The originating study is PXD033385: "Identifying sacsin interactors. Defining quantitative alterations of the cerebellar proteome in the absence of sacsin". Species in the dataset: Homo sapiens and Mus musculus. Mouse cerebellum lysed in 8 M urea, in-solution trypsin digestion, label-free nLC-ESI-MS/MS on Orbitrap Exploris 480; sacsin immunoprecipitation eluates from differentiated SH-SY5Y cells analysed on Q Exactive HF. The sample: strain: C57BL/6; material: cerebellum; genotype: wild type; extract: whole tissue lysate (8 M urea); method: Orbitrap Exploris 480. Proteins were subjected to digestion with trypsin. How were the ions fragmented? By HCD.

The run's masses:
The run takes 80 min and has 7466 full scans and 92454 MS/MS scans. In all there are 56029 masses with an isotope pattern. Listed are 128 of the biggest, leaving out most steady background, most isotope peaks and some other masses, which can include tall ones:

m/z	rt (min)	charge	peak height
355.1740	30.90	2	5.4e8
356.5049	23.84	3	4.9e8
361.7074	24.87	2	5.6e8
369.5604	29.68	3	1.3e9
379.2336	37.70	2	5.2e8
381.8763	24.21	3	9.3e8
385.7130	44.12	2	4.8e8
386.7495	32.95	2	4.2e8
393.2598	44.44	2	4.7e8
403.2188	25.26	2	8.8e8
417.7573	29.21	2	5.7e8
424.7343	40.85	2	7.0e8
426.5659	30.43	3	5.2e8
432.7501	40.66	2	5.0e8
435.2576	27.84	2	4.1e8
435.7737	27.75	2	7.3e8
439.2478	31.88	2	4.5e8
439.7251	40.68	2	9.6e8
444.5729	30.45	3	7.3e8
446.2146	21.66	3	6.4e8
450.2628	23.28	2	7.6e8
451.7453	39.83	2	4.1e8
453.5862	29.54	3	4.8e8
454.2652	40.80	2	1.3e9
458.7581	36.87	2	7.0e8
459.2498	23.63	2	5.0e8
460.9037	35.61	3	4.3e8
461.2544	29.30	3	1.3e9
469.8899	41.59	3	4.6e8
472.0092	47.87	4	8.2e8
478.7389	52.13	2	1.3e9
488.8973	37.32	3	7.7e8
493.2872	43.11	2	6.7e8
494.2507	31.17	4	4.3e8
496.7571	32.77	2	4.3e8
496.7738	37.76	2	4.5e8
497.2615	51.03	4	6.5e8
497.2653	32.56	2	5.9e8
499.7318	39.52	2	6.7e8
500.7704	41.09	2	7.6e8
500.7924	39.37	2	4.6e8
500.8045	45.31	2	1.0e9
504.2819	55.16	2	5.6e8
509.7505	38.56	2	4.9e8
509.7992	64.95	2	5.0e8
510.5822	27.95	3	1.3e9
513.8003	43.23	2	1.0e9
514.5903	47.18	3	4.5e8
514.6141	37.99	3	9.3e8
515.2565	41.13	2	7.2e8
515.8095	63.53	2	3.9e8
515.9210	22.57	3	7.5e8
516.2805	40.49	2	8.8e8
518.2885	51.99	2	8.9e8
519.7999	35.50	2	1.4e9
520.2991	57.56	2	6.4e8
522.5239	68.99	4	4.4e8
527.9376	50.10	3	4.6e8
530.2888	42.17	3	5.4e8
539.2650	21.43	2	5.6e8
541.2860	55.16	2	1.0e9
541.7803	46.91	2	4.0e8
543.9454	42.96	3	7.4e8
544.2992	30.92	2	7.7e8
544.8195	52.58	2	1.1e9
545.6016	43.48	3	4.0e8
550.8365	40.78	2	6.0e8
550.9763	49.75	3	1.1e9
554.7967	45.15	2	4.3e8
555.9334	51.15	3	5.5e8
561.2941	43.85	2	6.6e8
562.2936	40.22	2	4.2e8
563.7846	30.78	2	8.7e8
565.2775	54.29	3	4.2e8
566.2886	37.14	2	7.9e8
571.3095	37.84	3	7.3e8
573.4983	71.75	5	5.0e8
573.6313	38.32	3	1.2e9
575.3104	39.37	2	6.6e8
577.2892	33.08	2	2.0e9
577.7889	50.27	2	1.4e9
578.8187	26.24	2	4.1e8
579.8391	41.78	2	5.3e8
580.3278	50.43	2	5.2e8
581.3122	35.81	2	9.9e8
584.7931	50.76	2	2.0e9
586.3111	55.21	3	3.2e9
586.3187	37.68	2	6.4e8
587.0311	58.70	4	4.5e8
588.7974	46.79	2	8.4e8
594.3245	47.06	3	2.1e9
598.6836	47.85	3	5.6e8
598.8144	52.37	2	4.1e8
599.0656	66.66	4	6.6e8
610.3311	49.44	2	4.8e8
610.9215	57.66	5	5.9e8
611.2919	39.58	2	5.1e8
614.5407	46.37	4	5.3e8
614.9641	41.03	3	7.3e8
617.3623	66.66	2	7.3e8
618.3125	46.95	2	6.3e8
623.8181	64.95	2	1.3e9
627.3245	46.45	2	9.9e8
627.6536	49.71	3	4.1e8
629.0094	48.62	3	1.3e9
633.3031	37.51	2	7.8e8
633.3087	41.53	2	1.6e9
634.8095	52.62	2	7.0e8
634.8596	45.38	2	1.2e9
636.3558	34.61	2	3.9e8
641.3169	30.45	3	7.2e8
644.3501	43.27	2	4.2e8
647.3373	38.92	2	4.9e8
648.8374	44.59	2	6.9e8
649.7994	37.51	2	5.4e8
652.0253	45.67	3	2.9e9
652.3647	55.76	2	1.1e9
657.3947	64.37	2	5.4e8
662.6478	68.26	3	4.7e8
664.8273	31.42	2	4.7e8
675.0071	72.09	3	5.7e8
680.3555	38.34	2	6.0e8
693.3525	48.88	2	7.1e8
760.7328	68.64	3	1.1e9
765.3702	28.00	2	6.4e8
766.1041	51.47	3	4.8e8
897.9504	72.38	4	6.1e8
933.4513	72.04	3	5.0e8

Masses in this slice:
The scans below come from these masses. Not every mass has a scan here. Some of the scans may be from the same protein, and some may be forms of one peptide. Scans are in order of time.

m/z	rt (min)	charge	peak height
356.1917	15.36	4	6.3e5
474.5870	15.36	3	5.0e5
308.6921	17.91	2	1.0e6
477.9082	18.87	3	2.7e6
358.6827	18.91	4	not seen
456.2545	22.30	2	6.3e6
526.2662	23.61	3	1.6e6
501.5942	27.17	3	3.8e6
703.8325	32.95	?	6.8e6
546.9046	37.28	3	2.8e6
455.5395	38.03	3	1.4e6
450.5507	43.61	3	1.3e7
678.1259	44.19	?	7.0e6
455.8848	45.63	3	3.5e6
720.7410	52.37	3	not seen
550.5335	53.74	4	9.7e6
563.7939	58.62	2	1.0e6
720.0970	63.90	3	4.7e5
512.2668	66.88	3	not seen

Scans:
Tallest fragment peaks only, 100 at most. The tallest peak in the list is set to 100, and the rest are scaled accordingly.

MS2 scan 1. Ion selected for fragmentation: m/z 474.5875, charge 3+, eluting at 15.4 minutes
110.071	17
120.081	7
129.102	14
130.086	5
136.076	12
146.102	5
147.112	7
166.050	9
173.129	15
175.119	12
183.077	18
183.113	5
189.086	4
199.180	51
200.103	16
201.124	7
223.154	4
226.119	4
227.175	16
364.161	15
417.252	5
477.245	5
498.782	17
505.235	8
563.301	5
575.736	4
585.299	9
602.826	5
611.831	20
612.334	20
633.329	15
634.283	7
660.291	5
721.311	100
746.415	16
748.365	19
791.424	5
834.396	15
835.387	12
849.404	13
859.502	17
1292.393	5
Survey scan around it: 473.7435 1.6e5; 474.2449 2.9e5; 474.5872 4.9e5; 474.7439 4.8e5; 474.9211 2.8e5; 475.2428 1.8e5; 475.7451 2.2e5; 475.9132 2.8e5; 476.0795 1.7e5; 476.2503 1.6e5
Ranked matches: {"AQPEHIISEGRGK": 0.99}
Source protein: 3-mercaptopyruvate sulfurtransferase (Mpst, Q99J99)
Assigned peaks:
147.112  y1 +K
417.252  y4 +GRG
633.329  y6 +SE
746.415  y7 +I
859.502  y8 +I
498.782  y9^2+ +H
563.301  y10^2+ +E
611.831  y11^2+ +P
200.103  b2 +AQ
129.102  y1-H2O
130.086  y1-NH3
602.826  y11-H2O^2+
183.077  b2-NH3
364.161  int. PEH
477.245  int. PEHI
110.071  Imm-H
612.334  y11^2+ isotope

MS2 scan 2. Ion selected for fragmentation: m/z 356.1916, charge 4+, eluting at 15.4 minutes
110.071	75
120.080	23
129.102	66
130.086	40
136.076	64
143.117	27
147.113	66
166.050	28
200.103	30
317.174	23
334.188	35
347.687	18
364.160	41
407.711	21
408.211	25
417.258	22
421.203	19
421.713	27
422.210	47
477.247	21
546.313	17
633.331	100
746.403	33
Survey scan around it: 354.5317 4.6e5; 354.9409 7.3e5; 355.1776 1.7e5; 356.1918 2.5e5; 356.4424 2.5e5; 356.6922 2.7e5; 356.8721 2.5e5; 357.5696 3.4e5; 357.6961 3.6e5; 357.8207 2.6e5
The same neutral mass as scan 1, at another charge and at about the same time. Shared peaks include scan 1's b2, y1, y4 and y6.
Ranked matches: {"AQPEHIISEGRGK": 0.90}
Source protein: 3-mercaptopyruvate sulfurtransferase (Mpst, Q99J99)
Assigned peaks:
147.113  y1 +K
417.258  y4 +GRG
633.331  y6 +SE
200.103  b2 +AQ
129.102  y1-H2O
130.086  y1-NH3
364.160  int. PEH
477.247  int. PEHI
110.071  Imm-H

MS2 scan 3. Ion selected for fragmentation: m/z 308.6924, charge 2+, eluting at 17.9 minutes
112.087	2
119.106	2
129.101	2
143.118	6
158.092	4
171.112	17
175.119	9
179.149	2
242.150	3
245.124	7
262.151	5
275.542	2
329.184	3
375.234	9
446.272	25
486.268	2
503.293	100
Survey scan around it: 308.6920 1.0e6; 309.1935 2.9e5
Ranked matches: {"IGKGGGK": 0.30, "anything else": 0.70}
Source protein: Vigilin (Hdlbp, Q8VDJ3), if the peptide is right
Assigned peaks:
446.272  y5
503.293  y6 +G
171.112  b2 +IG
129.101  y1-H2O
486.268  y6-NH3
143.118  a2

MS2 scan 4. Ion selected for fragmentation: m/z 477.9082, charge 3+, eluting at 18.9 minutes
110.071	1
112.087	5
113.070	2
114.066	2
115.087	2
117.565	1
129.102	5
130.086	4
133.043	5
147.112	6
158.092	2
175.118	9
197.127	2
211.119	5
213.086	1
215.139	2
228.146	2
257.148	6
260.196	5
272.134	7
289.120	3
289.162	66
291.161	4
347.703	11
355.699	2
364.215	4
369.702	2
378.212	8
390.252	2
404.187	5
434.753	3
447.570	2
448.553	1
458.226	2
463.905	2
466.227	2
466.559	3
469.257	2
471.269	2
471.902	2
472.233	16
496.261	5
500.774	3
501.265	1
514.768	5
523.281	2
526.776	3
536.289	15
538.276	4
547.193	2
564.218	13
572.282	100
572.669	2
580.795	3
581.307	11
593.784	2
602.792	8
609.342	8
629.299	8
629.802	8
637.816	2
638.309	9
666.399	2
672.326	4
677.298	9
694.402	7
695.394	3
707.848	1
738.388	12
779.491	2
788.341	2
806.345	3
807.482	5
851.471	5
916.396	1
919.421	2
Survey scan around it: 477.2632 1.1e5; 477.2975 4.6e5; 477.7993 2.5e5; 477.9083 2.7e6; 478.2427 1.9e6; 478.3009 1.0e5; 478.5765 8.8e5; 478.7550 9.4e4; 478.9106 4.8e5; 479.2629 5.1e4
Ranked matches: {"ARERLELC[Carbamidomethyl]DNR": 0.99}
Source protein: Cytochrome b-c1 complex subunit 6, mitochondrial (Uqcrh, P99028)
Assigned peaks:
175.118  y1 +R
289.162  y2 +N
404.187  y3 +D
564.218  y4 +C[Carbamidomethyl]
677.298  y5 +L
806.345  y6 +E
919.421  y7 +L
602.792  y9^2+ +ER
228.146  b2 +AR
257.148  b4^2+ +ER
378.212  b6^2+ +LE
434.753  b7^2+ +L
514.768  b8^2+ +C[Carbamidomethyl]
572.282  b9^2+ +D
629.299  b10^2+ +N
158.092  y1-NH3
272.134  y2-NH3
547.193  y4-NH3
788.341  y6-H2O
593.784  y9-H2O^2+
672.326  y10-NH3^2+
211.119  b2-NH3
496.261  b4-NH3
609.342  b5-NH3
738.388  b6-NH3
369.702  b6-NH3^2+
851.471  b7-NH3
471.902  parent-H2O^3+
472.233  parent-NH3^3+
112.087  Imm-R-NH3
133.043  Imm-C(cam)
629.802  b10^2+ isotope

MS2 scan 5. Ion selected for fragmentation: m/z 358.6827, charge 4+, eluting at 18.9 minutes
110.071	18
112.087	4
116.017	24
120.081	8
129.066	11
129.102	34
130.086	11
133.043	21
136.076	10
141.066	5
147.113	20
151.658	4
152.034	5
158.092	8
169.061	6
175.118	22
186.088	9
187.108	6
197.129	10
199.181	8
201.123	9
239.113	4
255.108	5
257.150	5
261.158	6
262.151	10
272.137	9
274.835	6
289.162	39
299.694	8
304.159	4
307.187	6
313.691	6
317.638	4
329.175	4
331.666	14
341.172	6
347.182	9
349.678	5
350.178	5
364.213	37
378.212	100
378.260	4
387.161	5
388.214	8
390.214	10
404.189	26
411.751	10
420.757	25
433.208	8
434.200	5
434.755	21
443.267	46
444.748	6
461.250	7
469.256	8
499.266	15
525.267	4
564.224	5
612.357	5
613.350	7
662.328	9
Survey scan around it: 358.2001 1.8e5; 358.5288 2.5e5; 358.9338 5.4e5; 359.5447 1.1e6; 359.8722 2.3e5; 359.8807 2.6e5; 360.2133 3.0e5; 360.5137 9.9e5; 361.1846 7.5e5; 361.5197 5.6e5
Same neutral mass as scan 4, in a different charge state and at about the same time. Shared peaks include scan 4's b4^2+, b6^2+, b7^2+, y1, y2, y3 and y4.
Ranked matches: {"ARERLELC[Carbamidomethyl]DNR": 0.99}
Source protein: Cytochrome b-c1 complex subunit 6, mitochondrial (Uqcrh, P99028)
Assigned peaks:
175.118  y1 +R
289.162  y2 +N
404.189  y3 +D
564.224  y4 +C[Carbamidomethyl]
257.150  b4^2+
313.691  b5^2+ +L
378.212  b6^2+ +E
434.755  b7^2+ +L
158.092  y1-NH3
272.137  y2-NH3
387.161  y3-NH3
112.087  Imm-R-NH3
133.043  Imm-C(cam)

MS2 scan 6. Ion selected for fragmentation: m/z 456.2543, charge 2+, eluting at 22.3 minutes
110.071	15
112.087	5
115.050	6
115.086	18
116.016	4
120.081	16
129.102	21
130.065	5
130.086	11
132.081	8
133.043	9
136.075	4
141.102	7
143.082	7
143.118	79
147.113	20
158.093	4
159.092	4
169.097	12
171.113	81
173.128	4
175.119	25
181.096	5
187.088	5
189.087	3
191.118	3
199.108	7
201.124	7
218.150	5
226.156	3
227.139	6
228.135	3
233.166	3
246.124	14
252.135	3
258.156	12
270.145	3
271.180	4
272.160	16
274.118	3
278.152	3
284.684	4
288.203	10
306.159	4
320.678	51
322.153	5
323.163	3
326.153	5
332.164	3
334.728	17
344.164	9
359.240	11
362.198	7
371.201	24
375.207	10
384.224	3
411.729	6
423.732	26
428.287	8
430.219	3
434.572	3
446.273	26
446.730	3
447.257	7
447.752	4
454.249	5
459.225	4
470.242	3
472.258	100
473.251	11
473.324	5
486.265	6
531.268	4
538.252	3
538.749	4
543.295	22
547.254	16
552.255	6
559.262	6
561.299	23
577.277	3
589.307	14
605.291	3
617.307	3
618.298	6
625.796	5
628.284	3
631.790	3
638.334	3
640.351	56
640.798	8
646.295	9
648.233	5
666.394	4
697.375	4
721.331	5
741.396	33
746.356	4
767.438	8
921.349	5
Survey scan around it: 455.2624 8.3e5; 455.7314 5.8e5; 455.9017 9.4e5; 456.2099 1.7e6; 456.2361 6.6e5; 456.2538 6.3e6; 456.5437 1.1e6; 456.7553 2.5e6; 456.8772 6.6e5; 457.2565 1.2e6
Ranked matches: {"AVTPAPPMK": 0.99}
Source protein: NADH dehydrogenase [ubiquinone] 1 alpha subcomplex subunit 7 (Ndufa7, Q9Z1P6)
Assigned peaks:
147.113  y1 +K
278.152  y2 +M
375.207  y3 +P
472.258  y4 +P
543.295  y5 +A
640.351  y6 +P
320.678  y6^2+
741.396  y7 +T
371.201  y7^2+
171.113  b2 +AV
272.160  b3 +T
129.102  y1-H2O
130.086  y1-NH3
454.249  y4-H2O
362.198  y7-H2O^2+
411.729  y8-H2O^2+
143.118  a2
141.102  int. PA-CO
169.097  int. PA
173.128  int. VT-CO
181.096  int. TP-H2O
199.108  int. TP
201.124  int. VT
252.135  int. TPA-H2O
270.145  int. TPA
326.153  int. PPM

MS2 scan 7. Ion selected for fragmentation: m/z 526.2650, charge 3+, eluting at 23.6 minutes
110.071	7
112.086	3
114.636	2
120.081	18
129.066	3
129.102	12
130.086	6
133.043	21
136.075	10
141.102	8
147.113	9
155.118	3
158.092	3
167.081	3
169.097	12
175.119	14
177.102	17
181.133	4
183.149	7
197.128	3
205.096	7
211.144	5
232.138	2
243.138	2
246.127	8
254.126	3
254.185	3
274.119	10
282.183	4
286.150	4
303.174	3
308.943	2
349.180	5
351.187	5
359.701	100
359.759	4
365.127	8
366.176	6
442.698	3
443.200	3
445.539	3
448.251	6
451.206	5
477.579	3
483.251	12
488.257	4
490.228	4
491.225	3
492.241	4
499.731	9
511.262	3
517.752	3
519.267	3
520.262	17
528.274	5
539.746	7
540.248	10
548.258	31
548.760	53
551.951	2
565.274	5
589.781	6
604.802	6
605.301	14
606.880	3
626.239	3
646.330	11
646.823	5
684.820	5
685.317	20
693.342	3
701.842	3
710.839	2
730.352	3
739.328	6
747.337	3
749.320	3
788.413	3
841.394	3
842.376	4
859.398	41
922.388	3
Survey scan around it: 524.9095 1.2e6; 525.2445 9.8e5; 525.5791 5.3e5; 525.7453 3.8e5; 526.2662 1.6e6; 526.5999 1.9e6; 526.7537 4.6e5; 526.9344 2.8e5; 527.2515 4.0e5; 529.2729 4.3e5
Ranked matches: {"ERLELCDNRVSSR": 0.99}
Source protein: Cytochrome b-c1 complex subunit 6, mitochondrial (Uqcrh, P99028)
Assigned peaks:
175.119  y1 +R
349.180  y3 +SS
448.251  y4 +V
359.701  y6^2+ +NR
589.781  y10^2+
646.330  y11^2+ +L
483.251  y12^3+ +R
286.150  b2 +ER
528.274  b4 +LE
859.398  b7 +LCD
565.274  b9^2+ +NR
701.842  b12^2+ +VSS
158.092  y1-NH3
351.187  y6-NH3^2+
841.394  b7-H2O
842.376  b7-NH3
520.262  parent-H2O^3+
112.086  Imm-R-NH3

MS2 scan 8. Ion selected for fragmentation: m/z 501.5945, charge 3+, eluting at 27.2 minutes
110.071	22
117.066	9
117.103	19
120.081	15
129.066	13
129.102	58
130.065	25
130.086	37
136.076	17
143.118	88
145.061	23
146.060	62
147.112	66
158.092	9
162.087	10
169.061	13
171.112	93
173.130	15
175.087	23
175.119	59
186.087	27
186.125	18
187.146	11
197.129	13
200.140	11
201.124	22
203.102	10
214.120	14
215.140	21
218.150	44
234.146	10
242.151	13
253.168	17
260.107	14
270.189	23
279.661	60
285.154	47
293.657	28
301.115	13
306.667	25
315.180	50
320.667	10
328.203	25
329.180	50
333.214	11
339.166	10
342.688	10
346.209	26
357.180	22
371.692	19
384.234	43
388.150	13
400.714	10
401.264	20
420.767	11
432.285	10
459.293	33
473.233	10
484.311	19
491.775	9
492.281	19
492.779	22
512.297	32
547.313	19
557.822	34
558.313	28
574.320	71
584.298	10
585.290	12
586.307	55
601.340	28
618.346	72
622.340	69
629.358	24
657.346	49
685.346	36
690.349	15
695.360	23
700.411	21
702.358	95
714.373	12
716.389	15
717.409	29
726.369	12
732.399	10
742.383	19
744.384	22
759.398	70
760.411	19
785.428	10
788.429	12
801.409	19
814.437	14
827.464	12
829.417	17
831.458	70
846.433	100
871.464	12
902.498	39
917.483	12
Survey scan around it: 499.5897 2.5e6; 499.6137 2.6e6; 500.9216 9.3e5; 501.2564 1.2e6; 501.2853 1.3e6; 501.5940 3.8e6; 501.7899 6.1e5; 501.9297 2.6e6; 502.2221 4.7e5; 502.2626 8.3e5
Ranked matches: {"LRNW[Oxidation]ASGQDLQAK": 0.90}
Source protein: NADH dehydrogenase [ubiquinone] 1 alpha subcomplex subunit 7 (Ndufa7, Q9Z1P6)
Assigned peaks:
147.112  y1 +K
218.150  y2 +A
346.209  y3 +Q
459.293  y4 +L
574.320  y5 +D
759.398  y7 +GQ
846.433  y8 +S
917.483  y9 +A
695.360  y12^2+ +RNW[Oxidation]
270.189  b2 +LR
384.234  b3 +N
586.307  b4 +W[Oxidation]
293.657  b4^2+
657.346  b5 +A
329.180  b5^2+
744.384  b6 +S
801.409  b7 +G
129.102  y1-H2O
130.086  y1-NH3
200.140  y2-H2O
201.124  y2-NH3
685.346  y6-NH3
342.688  y6-H2O^2+
742.383  y7-NH3
371.692  y7-NH3^2+
829.417  y8-NH3
253.168  b2-NH3
320.667  b5-NH3^2+
726.369  b6-H2O
558.313  a4
716.389  a6
301.115  int. GQD
357.180  int. QDL
388.150  int. SGQD

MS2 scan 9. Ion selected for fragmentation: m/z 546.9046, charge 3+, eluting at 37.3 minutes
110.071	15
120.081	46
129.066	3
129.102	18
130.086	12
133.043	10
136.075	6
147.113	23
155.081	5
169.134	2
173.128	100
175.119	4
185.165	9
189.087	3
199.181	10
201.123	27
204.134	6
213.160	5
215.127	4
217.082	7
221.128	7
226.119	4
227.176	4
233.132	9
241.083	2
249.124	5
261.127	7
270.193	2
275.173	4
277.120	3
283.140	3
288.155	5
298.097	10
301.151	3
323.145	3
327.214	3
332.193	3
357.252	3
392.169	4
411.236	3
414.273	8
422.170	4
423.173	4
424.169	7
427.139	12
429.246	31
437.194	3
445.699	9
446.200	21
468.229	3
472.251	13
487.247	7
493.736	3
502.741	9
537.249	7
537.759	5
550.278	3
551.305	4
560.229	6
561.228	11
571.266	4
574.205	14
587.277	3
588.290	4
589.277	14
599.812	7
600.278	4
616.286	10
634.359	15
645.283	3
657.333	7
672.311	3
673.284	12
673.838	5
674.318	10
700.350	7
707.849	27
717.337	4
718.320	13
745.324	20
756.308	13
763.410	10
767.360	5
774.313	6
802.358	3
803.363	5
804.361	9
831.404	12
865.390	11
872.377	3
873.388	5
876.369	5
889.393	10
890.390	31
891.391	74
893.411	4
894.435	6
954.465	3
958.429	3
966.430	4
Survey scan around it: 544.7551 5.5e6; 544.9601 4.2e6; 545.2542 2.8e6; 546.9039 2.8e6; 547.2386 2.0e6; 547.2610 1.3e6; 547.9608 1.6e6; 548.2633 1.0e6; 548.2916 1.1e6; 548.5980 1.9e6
Ranked matches: {"C[Carbamidomethyl]HEFVTFEC[Carbamidomethyl]PGAGK": 0.99}
Source protein: Protein kinase C gamma type (Prkcg, P63318)
Assigned peaks:
147.113  y1 +K
204.134  y2 +G
275.173  y3 +A
332.193  y4 +G
429.246  y5 +P
215.127  y5^2+
589.277  y6 +C[Carbamidomethyl]
718.320  y7 +E
865.390  y8 +F
966.430  y9 +T
298.097  b2 +C[Carbamidomethyl]H
427.139  b3 +E
574.205  b4 +F
673.284  b5 +V
774.313  b6 +T
129.102  y1-H2O
130.086  y1-NH3
756.308  b6-H2O
133.043  a1
645.283  a5
226.119  int. PGA
283.140  int. PGAG
110.071  Imm-H
120.081  Imm-F

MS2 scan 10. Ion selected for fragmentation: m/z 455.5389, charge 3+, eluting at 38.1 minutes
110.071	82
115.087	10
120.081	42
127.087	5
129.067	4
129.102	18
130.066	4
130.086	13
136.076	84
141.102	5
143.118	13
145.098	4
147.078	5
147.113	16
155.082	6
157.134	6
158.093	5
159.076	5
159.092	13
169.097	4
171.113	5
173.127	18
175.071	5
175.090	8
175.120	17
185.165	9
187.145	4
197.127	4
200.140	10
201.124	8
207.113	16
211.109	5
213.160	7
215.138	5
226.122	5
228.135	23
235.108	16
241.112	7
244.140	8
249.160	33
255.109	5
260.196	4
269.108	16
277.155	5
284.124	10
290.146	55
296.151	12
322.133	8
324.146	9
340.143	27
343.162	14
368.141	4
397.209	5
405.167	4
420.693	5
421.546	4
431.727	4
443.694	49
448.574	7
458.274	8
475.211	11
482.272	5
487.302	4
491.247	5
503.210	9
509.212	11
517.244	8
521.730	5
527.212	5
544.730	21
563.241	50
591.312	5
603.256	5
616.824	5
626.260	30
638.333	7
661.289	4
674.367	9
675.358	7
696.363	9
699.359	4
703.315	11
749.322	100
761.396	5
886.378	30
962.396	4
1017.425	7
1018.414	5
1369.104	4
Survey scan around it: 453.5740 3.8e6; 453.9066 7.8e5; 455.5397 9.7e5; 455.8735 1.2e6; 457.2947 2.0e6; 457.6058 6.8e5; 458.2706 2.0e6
Ranked matches: {"IYAMHWGTDS[Formyl]R": 0.90}
Source protein: Guanine nucleotide-binding protein G(I)/G(S)/G(T) subunit beta-1 (Gnb1, P62874) (or a close relative)
Assigned peaks:
175.120  y1 +R
290.146  y2 +S[Formyl]
405.167  y3 +D
563.241  y5 +GT
749.322  y6 +W
886.378  y7 +H
443.694  y7^2+
1017.425  y8 +M
509.212  y8^2+
544.730  y9^2+ +A
626.260  y10^2+ +Y
277.155  b2 +IY
158.093  y1-NH3
249.160  a2
159.076  int. GT
207.113  int. YA-CO
235.108  int. YA
241.112  int. MH-CO
269.108  int. MH
296.151  int. HW-CO
324.146  int. HW
340.143  int. AMH
503.210  int. YAMH
110.071  Imm-H
136.076  Imm-Y
159.092  Imm-W

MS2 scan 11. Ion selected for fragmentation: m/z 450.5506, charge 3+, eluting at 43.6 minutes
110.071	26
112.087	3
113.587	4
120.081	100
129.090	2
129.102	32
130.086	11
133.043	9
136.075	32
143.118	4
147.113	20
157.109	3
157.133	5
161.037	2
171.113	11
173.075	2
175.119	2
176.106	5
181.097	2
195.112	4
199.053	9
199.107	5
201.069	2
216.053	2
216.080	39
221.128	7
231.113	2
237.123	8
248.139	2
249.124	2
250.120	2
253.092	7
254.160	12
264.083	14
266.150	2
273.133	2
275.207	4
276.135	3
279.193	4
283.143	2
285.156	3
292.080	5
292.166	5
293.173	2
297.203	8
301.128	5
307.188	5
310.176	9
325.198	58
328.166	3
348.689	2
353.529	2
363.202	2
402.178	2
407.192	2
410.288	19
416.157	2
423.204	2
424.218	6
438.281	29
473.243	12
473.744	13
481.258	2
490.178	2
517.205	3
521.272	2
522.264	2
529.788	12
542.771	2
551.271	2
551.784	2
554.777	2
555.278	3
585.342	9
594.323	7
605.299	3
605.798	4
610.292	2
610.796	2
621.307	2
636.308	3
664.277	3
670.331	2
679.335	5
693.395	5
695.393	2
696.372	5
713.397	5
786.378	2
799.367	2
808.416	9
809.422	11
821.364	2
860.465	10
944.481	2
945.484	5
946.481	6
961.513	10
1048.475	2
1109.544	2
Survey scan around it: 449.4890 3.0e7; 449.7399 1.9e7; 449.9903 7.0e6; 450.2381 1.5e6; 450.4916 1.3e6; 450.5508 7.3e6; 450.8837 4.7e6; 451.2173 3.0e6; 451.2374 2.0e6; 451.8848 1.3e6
Ranked matches: {"C[Carbamidomethyl]MPTFQFYKK": 0.99}
Source protein: Thioredoxin (Txn, P10639)
Assigned peaks:
147.113  y1 +K
275.207  y2 +K
585.342  y4 +FY
293.173  y4^2+
713.397  y5 +Q
860.465  y6 +F
961.513  y7 +T
481.258  y7^2+
529.788  y8^2+ +P
353.529  y8^3+
292.080  b2 +C[Carbamidomethyl]M
490.178  b4 +PT
129.102  y1-H2O
130.086  y1-NH3
696.372  y5-NH3
348.689  y5-NH3^2+
944.481  y7-NH3
521.272  y8-NH3^2+
133.043  a1
264.083  a2
423.204  int. FQF
120.081  Imm-F
136.075  Imm-Y
Likely interfering peptide: RPAIFTYHDVGLNYK, charge 4, m/z 449.24; its peaks: b2 254.160, y2 310.176, b3 325.198, y3 424.218, b4 438.281, y5 594.323, y6 693.395, y7 808.416, y8 945.484

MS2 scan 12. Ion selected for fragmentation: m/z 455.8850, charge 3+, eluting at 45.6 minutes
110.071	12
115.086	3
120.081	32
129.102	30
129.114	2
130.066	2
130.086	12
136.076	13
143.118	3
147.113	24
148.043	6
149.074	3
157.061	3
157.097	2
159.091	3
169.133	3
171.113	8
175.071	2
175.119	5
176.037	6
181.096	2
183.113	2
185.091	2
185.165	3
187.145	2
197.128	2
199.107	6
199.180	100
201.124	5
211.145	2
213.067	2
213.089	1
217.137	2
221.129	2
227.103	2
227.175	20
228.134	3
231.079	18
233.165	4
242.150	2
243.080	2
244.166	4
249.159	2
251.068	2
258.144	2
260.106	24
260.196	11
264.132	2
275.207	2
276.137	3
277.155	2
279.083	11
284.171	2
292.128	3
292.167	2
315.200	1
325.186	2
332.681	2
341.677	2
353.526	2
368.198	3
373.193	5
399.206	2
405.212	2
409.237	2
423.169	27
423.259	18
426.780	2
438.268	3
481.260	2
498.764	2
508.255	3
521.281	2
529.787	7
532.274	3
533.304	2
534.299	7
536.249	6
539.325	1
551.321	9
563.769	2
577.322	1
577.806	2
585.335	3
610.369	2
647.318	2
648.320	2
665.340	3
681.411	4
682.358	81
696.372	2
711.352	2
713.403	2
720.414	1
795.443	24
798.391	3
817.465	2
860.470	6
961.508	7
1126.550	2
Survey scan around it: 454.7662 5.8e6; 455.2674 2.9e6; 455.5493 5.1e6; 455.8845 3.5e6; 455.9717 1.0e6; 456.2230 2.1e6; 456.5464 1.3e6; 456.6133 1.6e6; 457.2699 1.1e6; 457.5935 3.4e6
Compared with scan 11, the neutral mass is about 16.00 Da heavier. Recurring here: scan 11's y2, y4, y5, y6, y7, y7^2+, y8^2+ and y8^3+.
Ranked matches: {"C[Carbamidomethyl]M[Oxidation]PTFQFYKK": 0.90}
Source protein: Thioredoxin (Txn, P10639)
Assigned peaks:
147.113  y1 +K
275.207  y2 +K
438.268  y3 +Y
585.335  y4 +F
713.403  y5 +Q
860.470  y6 +F
961.508  y7 +T
481.260  y7^2+
529.787  y8^2+ +P
353.526  y8^3+
129.102  y1-H2O
130.086  y1-NH3
696.372  y5-NH3
521.281  y8-NH3^2+
120.081  Imm-F
136.076  Imm-Y
Likely interfering peptide: LIMQYLK, charge 2, m/z 454.77; its peaks: b2 227.175, y2 260.196, y3 423.259, y4 551.321, y5 682.358, y6 795.443

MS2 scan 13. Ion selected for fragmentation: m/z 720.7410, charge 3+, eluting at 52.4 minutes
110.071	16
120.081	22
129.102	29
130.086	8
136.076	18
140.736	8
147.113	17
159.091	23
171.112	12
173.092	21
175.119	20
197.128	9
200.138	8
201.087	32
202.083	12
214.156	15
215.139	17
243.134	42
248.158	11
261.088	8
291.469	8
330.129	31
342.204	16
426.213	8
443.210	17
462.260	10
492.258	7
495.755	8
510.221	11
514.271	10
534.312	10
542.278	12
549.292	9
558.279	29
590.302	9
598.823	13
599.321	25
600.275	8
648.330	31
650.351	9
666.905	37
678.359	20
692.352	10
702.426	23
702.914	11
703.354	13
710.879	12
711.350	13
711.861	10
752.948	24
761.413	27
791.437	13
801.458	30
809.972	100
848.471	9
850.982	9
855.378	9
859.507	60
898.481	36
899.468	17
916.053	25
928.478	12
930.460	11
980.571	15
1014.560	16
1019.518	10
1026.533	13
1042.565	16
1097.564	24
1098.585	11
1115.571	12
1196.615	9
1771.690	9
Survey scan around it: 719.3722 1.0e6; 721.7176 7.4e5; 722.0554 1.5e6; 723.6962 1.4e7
Ranked matches: {"AEELVNTAPLTGVPQRIPVR": 0.90}
Source protein: Transmembrane protein 132A (Tmem132a, Q922P8)
Assigned peaks:
175.119  y1 +R
666.905  y12^2+
702.426  y13^2+ +A
752.948  y14^2+ +T
809.972  y15^2+ +N
859.507  y16^2+ +V
916.053  y17^2+ +L
980.571  y18^2+ +E
201.087  b2 +AE
330.129  b3 +E
443.210  b4 +L
542.278  b5 +V
1196.615  b12
801.458  y15-NH3^2+
173.092  a2
342.204  int. ELV

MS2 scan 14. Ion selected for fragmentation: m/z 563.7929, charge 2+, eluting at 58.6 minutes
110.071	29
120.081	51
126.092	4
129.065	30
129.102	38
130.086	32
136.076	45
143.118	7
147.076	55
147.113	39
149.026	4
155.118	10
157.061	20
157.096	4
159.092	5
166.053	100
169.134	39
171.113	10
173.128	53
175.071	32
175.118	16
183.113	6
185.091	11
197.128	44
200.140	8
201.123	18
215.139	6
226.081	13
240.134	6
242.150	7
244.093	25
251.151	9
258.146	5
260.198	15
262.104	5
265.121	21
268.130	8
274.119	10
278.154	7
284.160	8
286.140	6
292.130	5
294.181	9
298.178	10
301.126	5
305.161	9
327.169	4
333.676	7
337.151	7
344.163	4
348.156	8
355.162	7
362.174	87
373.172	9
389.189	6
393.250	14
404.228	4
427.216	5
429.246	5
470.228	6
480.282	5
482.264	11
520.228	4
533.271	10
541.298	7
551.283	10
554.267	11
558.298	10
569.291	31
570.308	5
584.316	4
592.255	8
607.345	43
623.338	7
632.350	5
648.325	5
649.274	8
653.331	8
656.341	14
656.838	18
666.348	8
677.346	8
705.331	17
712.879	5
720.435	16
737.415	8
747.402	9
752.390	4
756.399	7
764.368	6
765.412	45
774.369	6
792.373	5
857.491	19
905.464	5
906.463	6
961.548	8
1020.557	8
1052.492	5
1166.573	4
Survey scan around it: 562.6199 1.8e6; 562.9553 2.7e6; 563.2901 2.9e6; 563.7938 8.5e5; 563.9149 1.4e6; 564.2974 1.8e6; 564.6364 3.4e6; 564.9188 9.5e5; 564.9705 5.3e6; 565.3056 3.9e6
Ranked matches: {"SPTSPVPVPVM[Oxidation]": 0.99}
Source protein: Protein kinase C gamma type (Prkcg, P63318)
Assigned peaks:
166.053  y1 +M[Oxidation]
265.121  y2 +V
362.174  y3 +P
558.298  y5 +PV
185.091  b2 +SP
286.140  b3 +T
373.172  b4 +S
470.228  b5 +P
569.291  b6 +V
666.348  b7 +P
765.412  b8 +V
961.548  b10 +PV
201.123  y2-CH4SO
298.178  y3-CH4SO
344.163  y3-H2O
268.130  b3-H2O
355.162  b4-H2O
551.283  b6-H2O
648.325  b7-H2O
747.402  b8-H2O
157.096  a2
258.146  a3
541.298  a6
737.415  a8
284.160  int. SPV
294.181  int. PVP
393.250  int. PVPV
482.264  int. PTSPV

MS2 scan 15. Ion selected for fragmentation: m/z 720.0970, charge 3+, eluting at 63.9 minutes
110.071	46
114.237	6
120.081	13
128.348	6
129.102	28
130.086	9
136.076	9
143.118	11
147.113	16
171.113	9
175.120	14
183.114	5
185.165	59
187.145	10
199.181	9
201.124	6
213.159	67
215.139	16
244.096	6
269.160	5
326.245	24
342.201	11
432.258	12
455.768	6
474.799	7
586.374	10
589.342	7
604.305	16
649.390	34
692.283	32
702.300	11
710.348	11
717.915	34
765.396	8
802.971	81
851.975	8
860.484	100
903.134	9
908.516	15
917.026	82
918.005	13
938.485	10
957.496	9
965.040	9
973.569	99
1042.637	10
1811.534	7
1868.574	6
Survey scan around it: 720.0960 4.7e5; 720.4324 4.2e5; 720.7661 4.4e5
Ranked matches: {"LVLLDGIHRVNAGTLAVLQR": 0.90}
Source protein: von Willebrand factor A domain-containing protein 8 (Vwa8, Q8CC88)
Assigned peaks:
175.120  y1 +R
586.374  y5
649.390  y12^2+
717.915  y13^2+ +H
802.971  y15^2+ +GI
860.484  y16^2+ +D
917.026  y17^2+ +L
973.569  y18^2+ +L
213.159  b2 +LV
326.245  b3 +L
851.975  y16-NH3^2+
908.516  y17-NH3^2+
185.165  a2
143.118  int. GI-CO
171.113  int. GI
187.145  int. TL-CO
215.139  int. TL
342.201  int. LLD
110.071  Imm-H

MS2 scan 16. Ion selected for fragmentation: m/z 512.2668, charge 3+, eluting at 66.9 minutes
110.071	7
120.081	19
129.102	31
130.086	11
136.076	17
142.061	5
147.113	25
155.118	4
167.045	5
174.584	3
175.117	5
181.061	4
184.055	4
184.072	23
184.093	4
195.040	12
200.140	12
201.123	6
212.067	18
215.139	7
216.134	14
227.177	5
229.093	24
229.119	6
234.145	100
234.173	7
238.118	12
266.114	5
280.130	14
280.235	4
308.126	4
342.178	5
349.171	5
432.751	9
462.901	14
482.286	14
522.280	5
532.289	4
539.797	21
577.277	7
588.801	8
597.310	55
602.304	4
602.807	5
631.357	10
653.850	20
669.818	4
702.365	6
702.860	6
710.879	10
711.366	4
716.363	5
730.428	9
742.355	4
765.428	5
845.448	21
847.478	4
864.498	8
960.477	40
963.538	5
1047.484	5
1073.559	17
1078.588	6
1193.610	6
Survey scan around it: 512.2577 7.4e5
Ranked matches: {"NNIDDVVRFLDSK": 0.99}
Source protein: Phosphatidylinositol 3,4,5-trisphosphate 3-phosphatase and dual-specificity protein phosphatase PTEN (Pten, O08586)
Assigned peaks:
147.113  y1 +K
234.145  y2 +S
349.171  y3 +D
765.428  y6 +RFL
864.498  y7 +V
432.751  y7^2+
482.286  y8^2+ +V
1078.588  y9 +D
539.797  y9^2+
1193.610  y10 +D
597.310  y10^2+
653.850  y11^2+ +I
710.879  y12^2+ +N
229.093  b2 +NN
342.178  b3 +I
129.102  y1-H2O
130.086  y1-NH3
216.134  y2-H2O
847.478  y7-NH3
588.801  y10-NH3^2+
702.365  y12-NH3^2+
212.067  b2-NH3
201.123  int. ID-CO
229.119  int. ID
532.289  int. RFLD
120.081  Imm-F
702.860  y12-NH3^2+ isotope

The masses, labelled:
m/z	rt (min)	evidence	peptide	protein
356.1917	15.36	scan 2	AQPEHIISEGRGK	Mpst
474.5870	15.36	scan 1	AQPEHIISEGRGK	Mpst
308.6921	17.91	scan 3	IGKGGGK (only a guess)	Hdlbp, if the peptide is right
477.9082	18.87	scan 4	ARERLELC[Carbamidomethyl]DNR	Uqcrh
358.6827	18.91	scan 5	ARERLELC[Carbamidomethyl]DNR	Uqcrh
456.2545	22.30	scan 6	AVTPAPPMK	Ndufa7
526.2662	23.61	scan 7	ERLELCDNRVSSR	Uqcrh
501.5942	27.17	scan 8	LRNW[Oxidation]ASGQDLQAK	Ndufa7
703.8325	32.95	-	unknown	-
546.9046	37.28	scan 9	C[Carbamidomethyl]HEFVTFEC[Carbamidomethyl]PGAGK	Prkcg
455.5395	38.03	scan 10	IYAMHWGTDS[Formyl]R	Gnb1 (or a close relative)
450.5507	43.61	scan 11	C[Carbamidomethyl]MPTFQFYKK	Txn
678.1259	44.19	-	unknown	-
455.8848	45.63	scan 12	C[Carbamidomethyl]M[Oxidation]PTFQFYKK	Txn
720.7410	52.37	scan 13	AEELVNTAPLTGVPQRIPVR	Tmem132a
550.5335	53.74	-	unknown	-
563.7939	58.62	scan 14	SPTSPVPVPVM[Oxidation]	Prkcg
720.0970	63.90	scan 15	LVLLDGIHRVNAGTLAVLQR	Vwa8
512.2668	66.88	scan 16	NNIDDVVRFLDSK	Pten

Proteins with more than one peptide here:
- Scans 4, 5 and 7: 2 peptides of Cytochrome b-c1 complex subunit 6, mitochondrial (Uqcrh, P99028). These scans cover residues 44-58 of its 89 residues.
- Scans 6 and 8: 2 peptides of NADH dehydrogenase [ubiquinone] 1 alpha subcomplex subunit 7 (Ndufa7, Q9Z1P6). These scans cover residues 11-23 and 94-102 of its 113 residues.
- Scans 9 and 14: 2 peptides of Protein kinase C gamma type (Prkcg, P63318). These scans cover residues 77-90 and 687-697 of its 697 residues.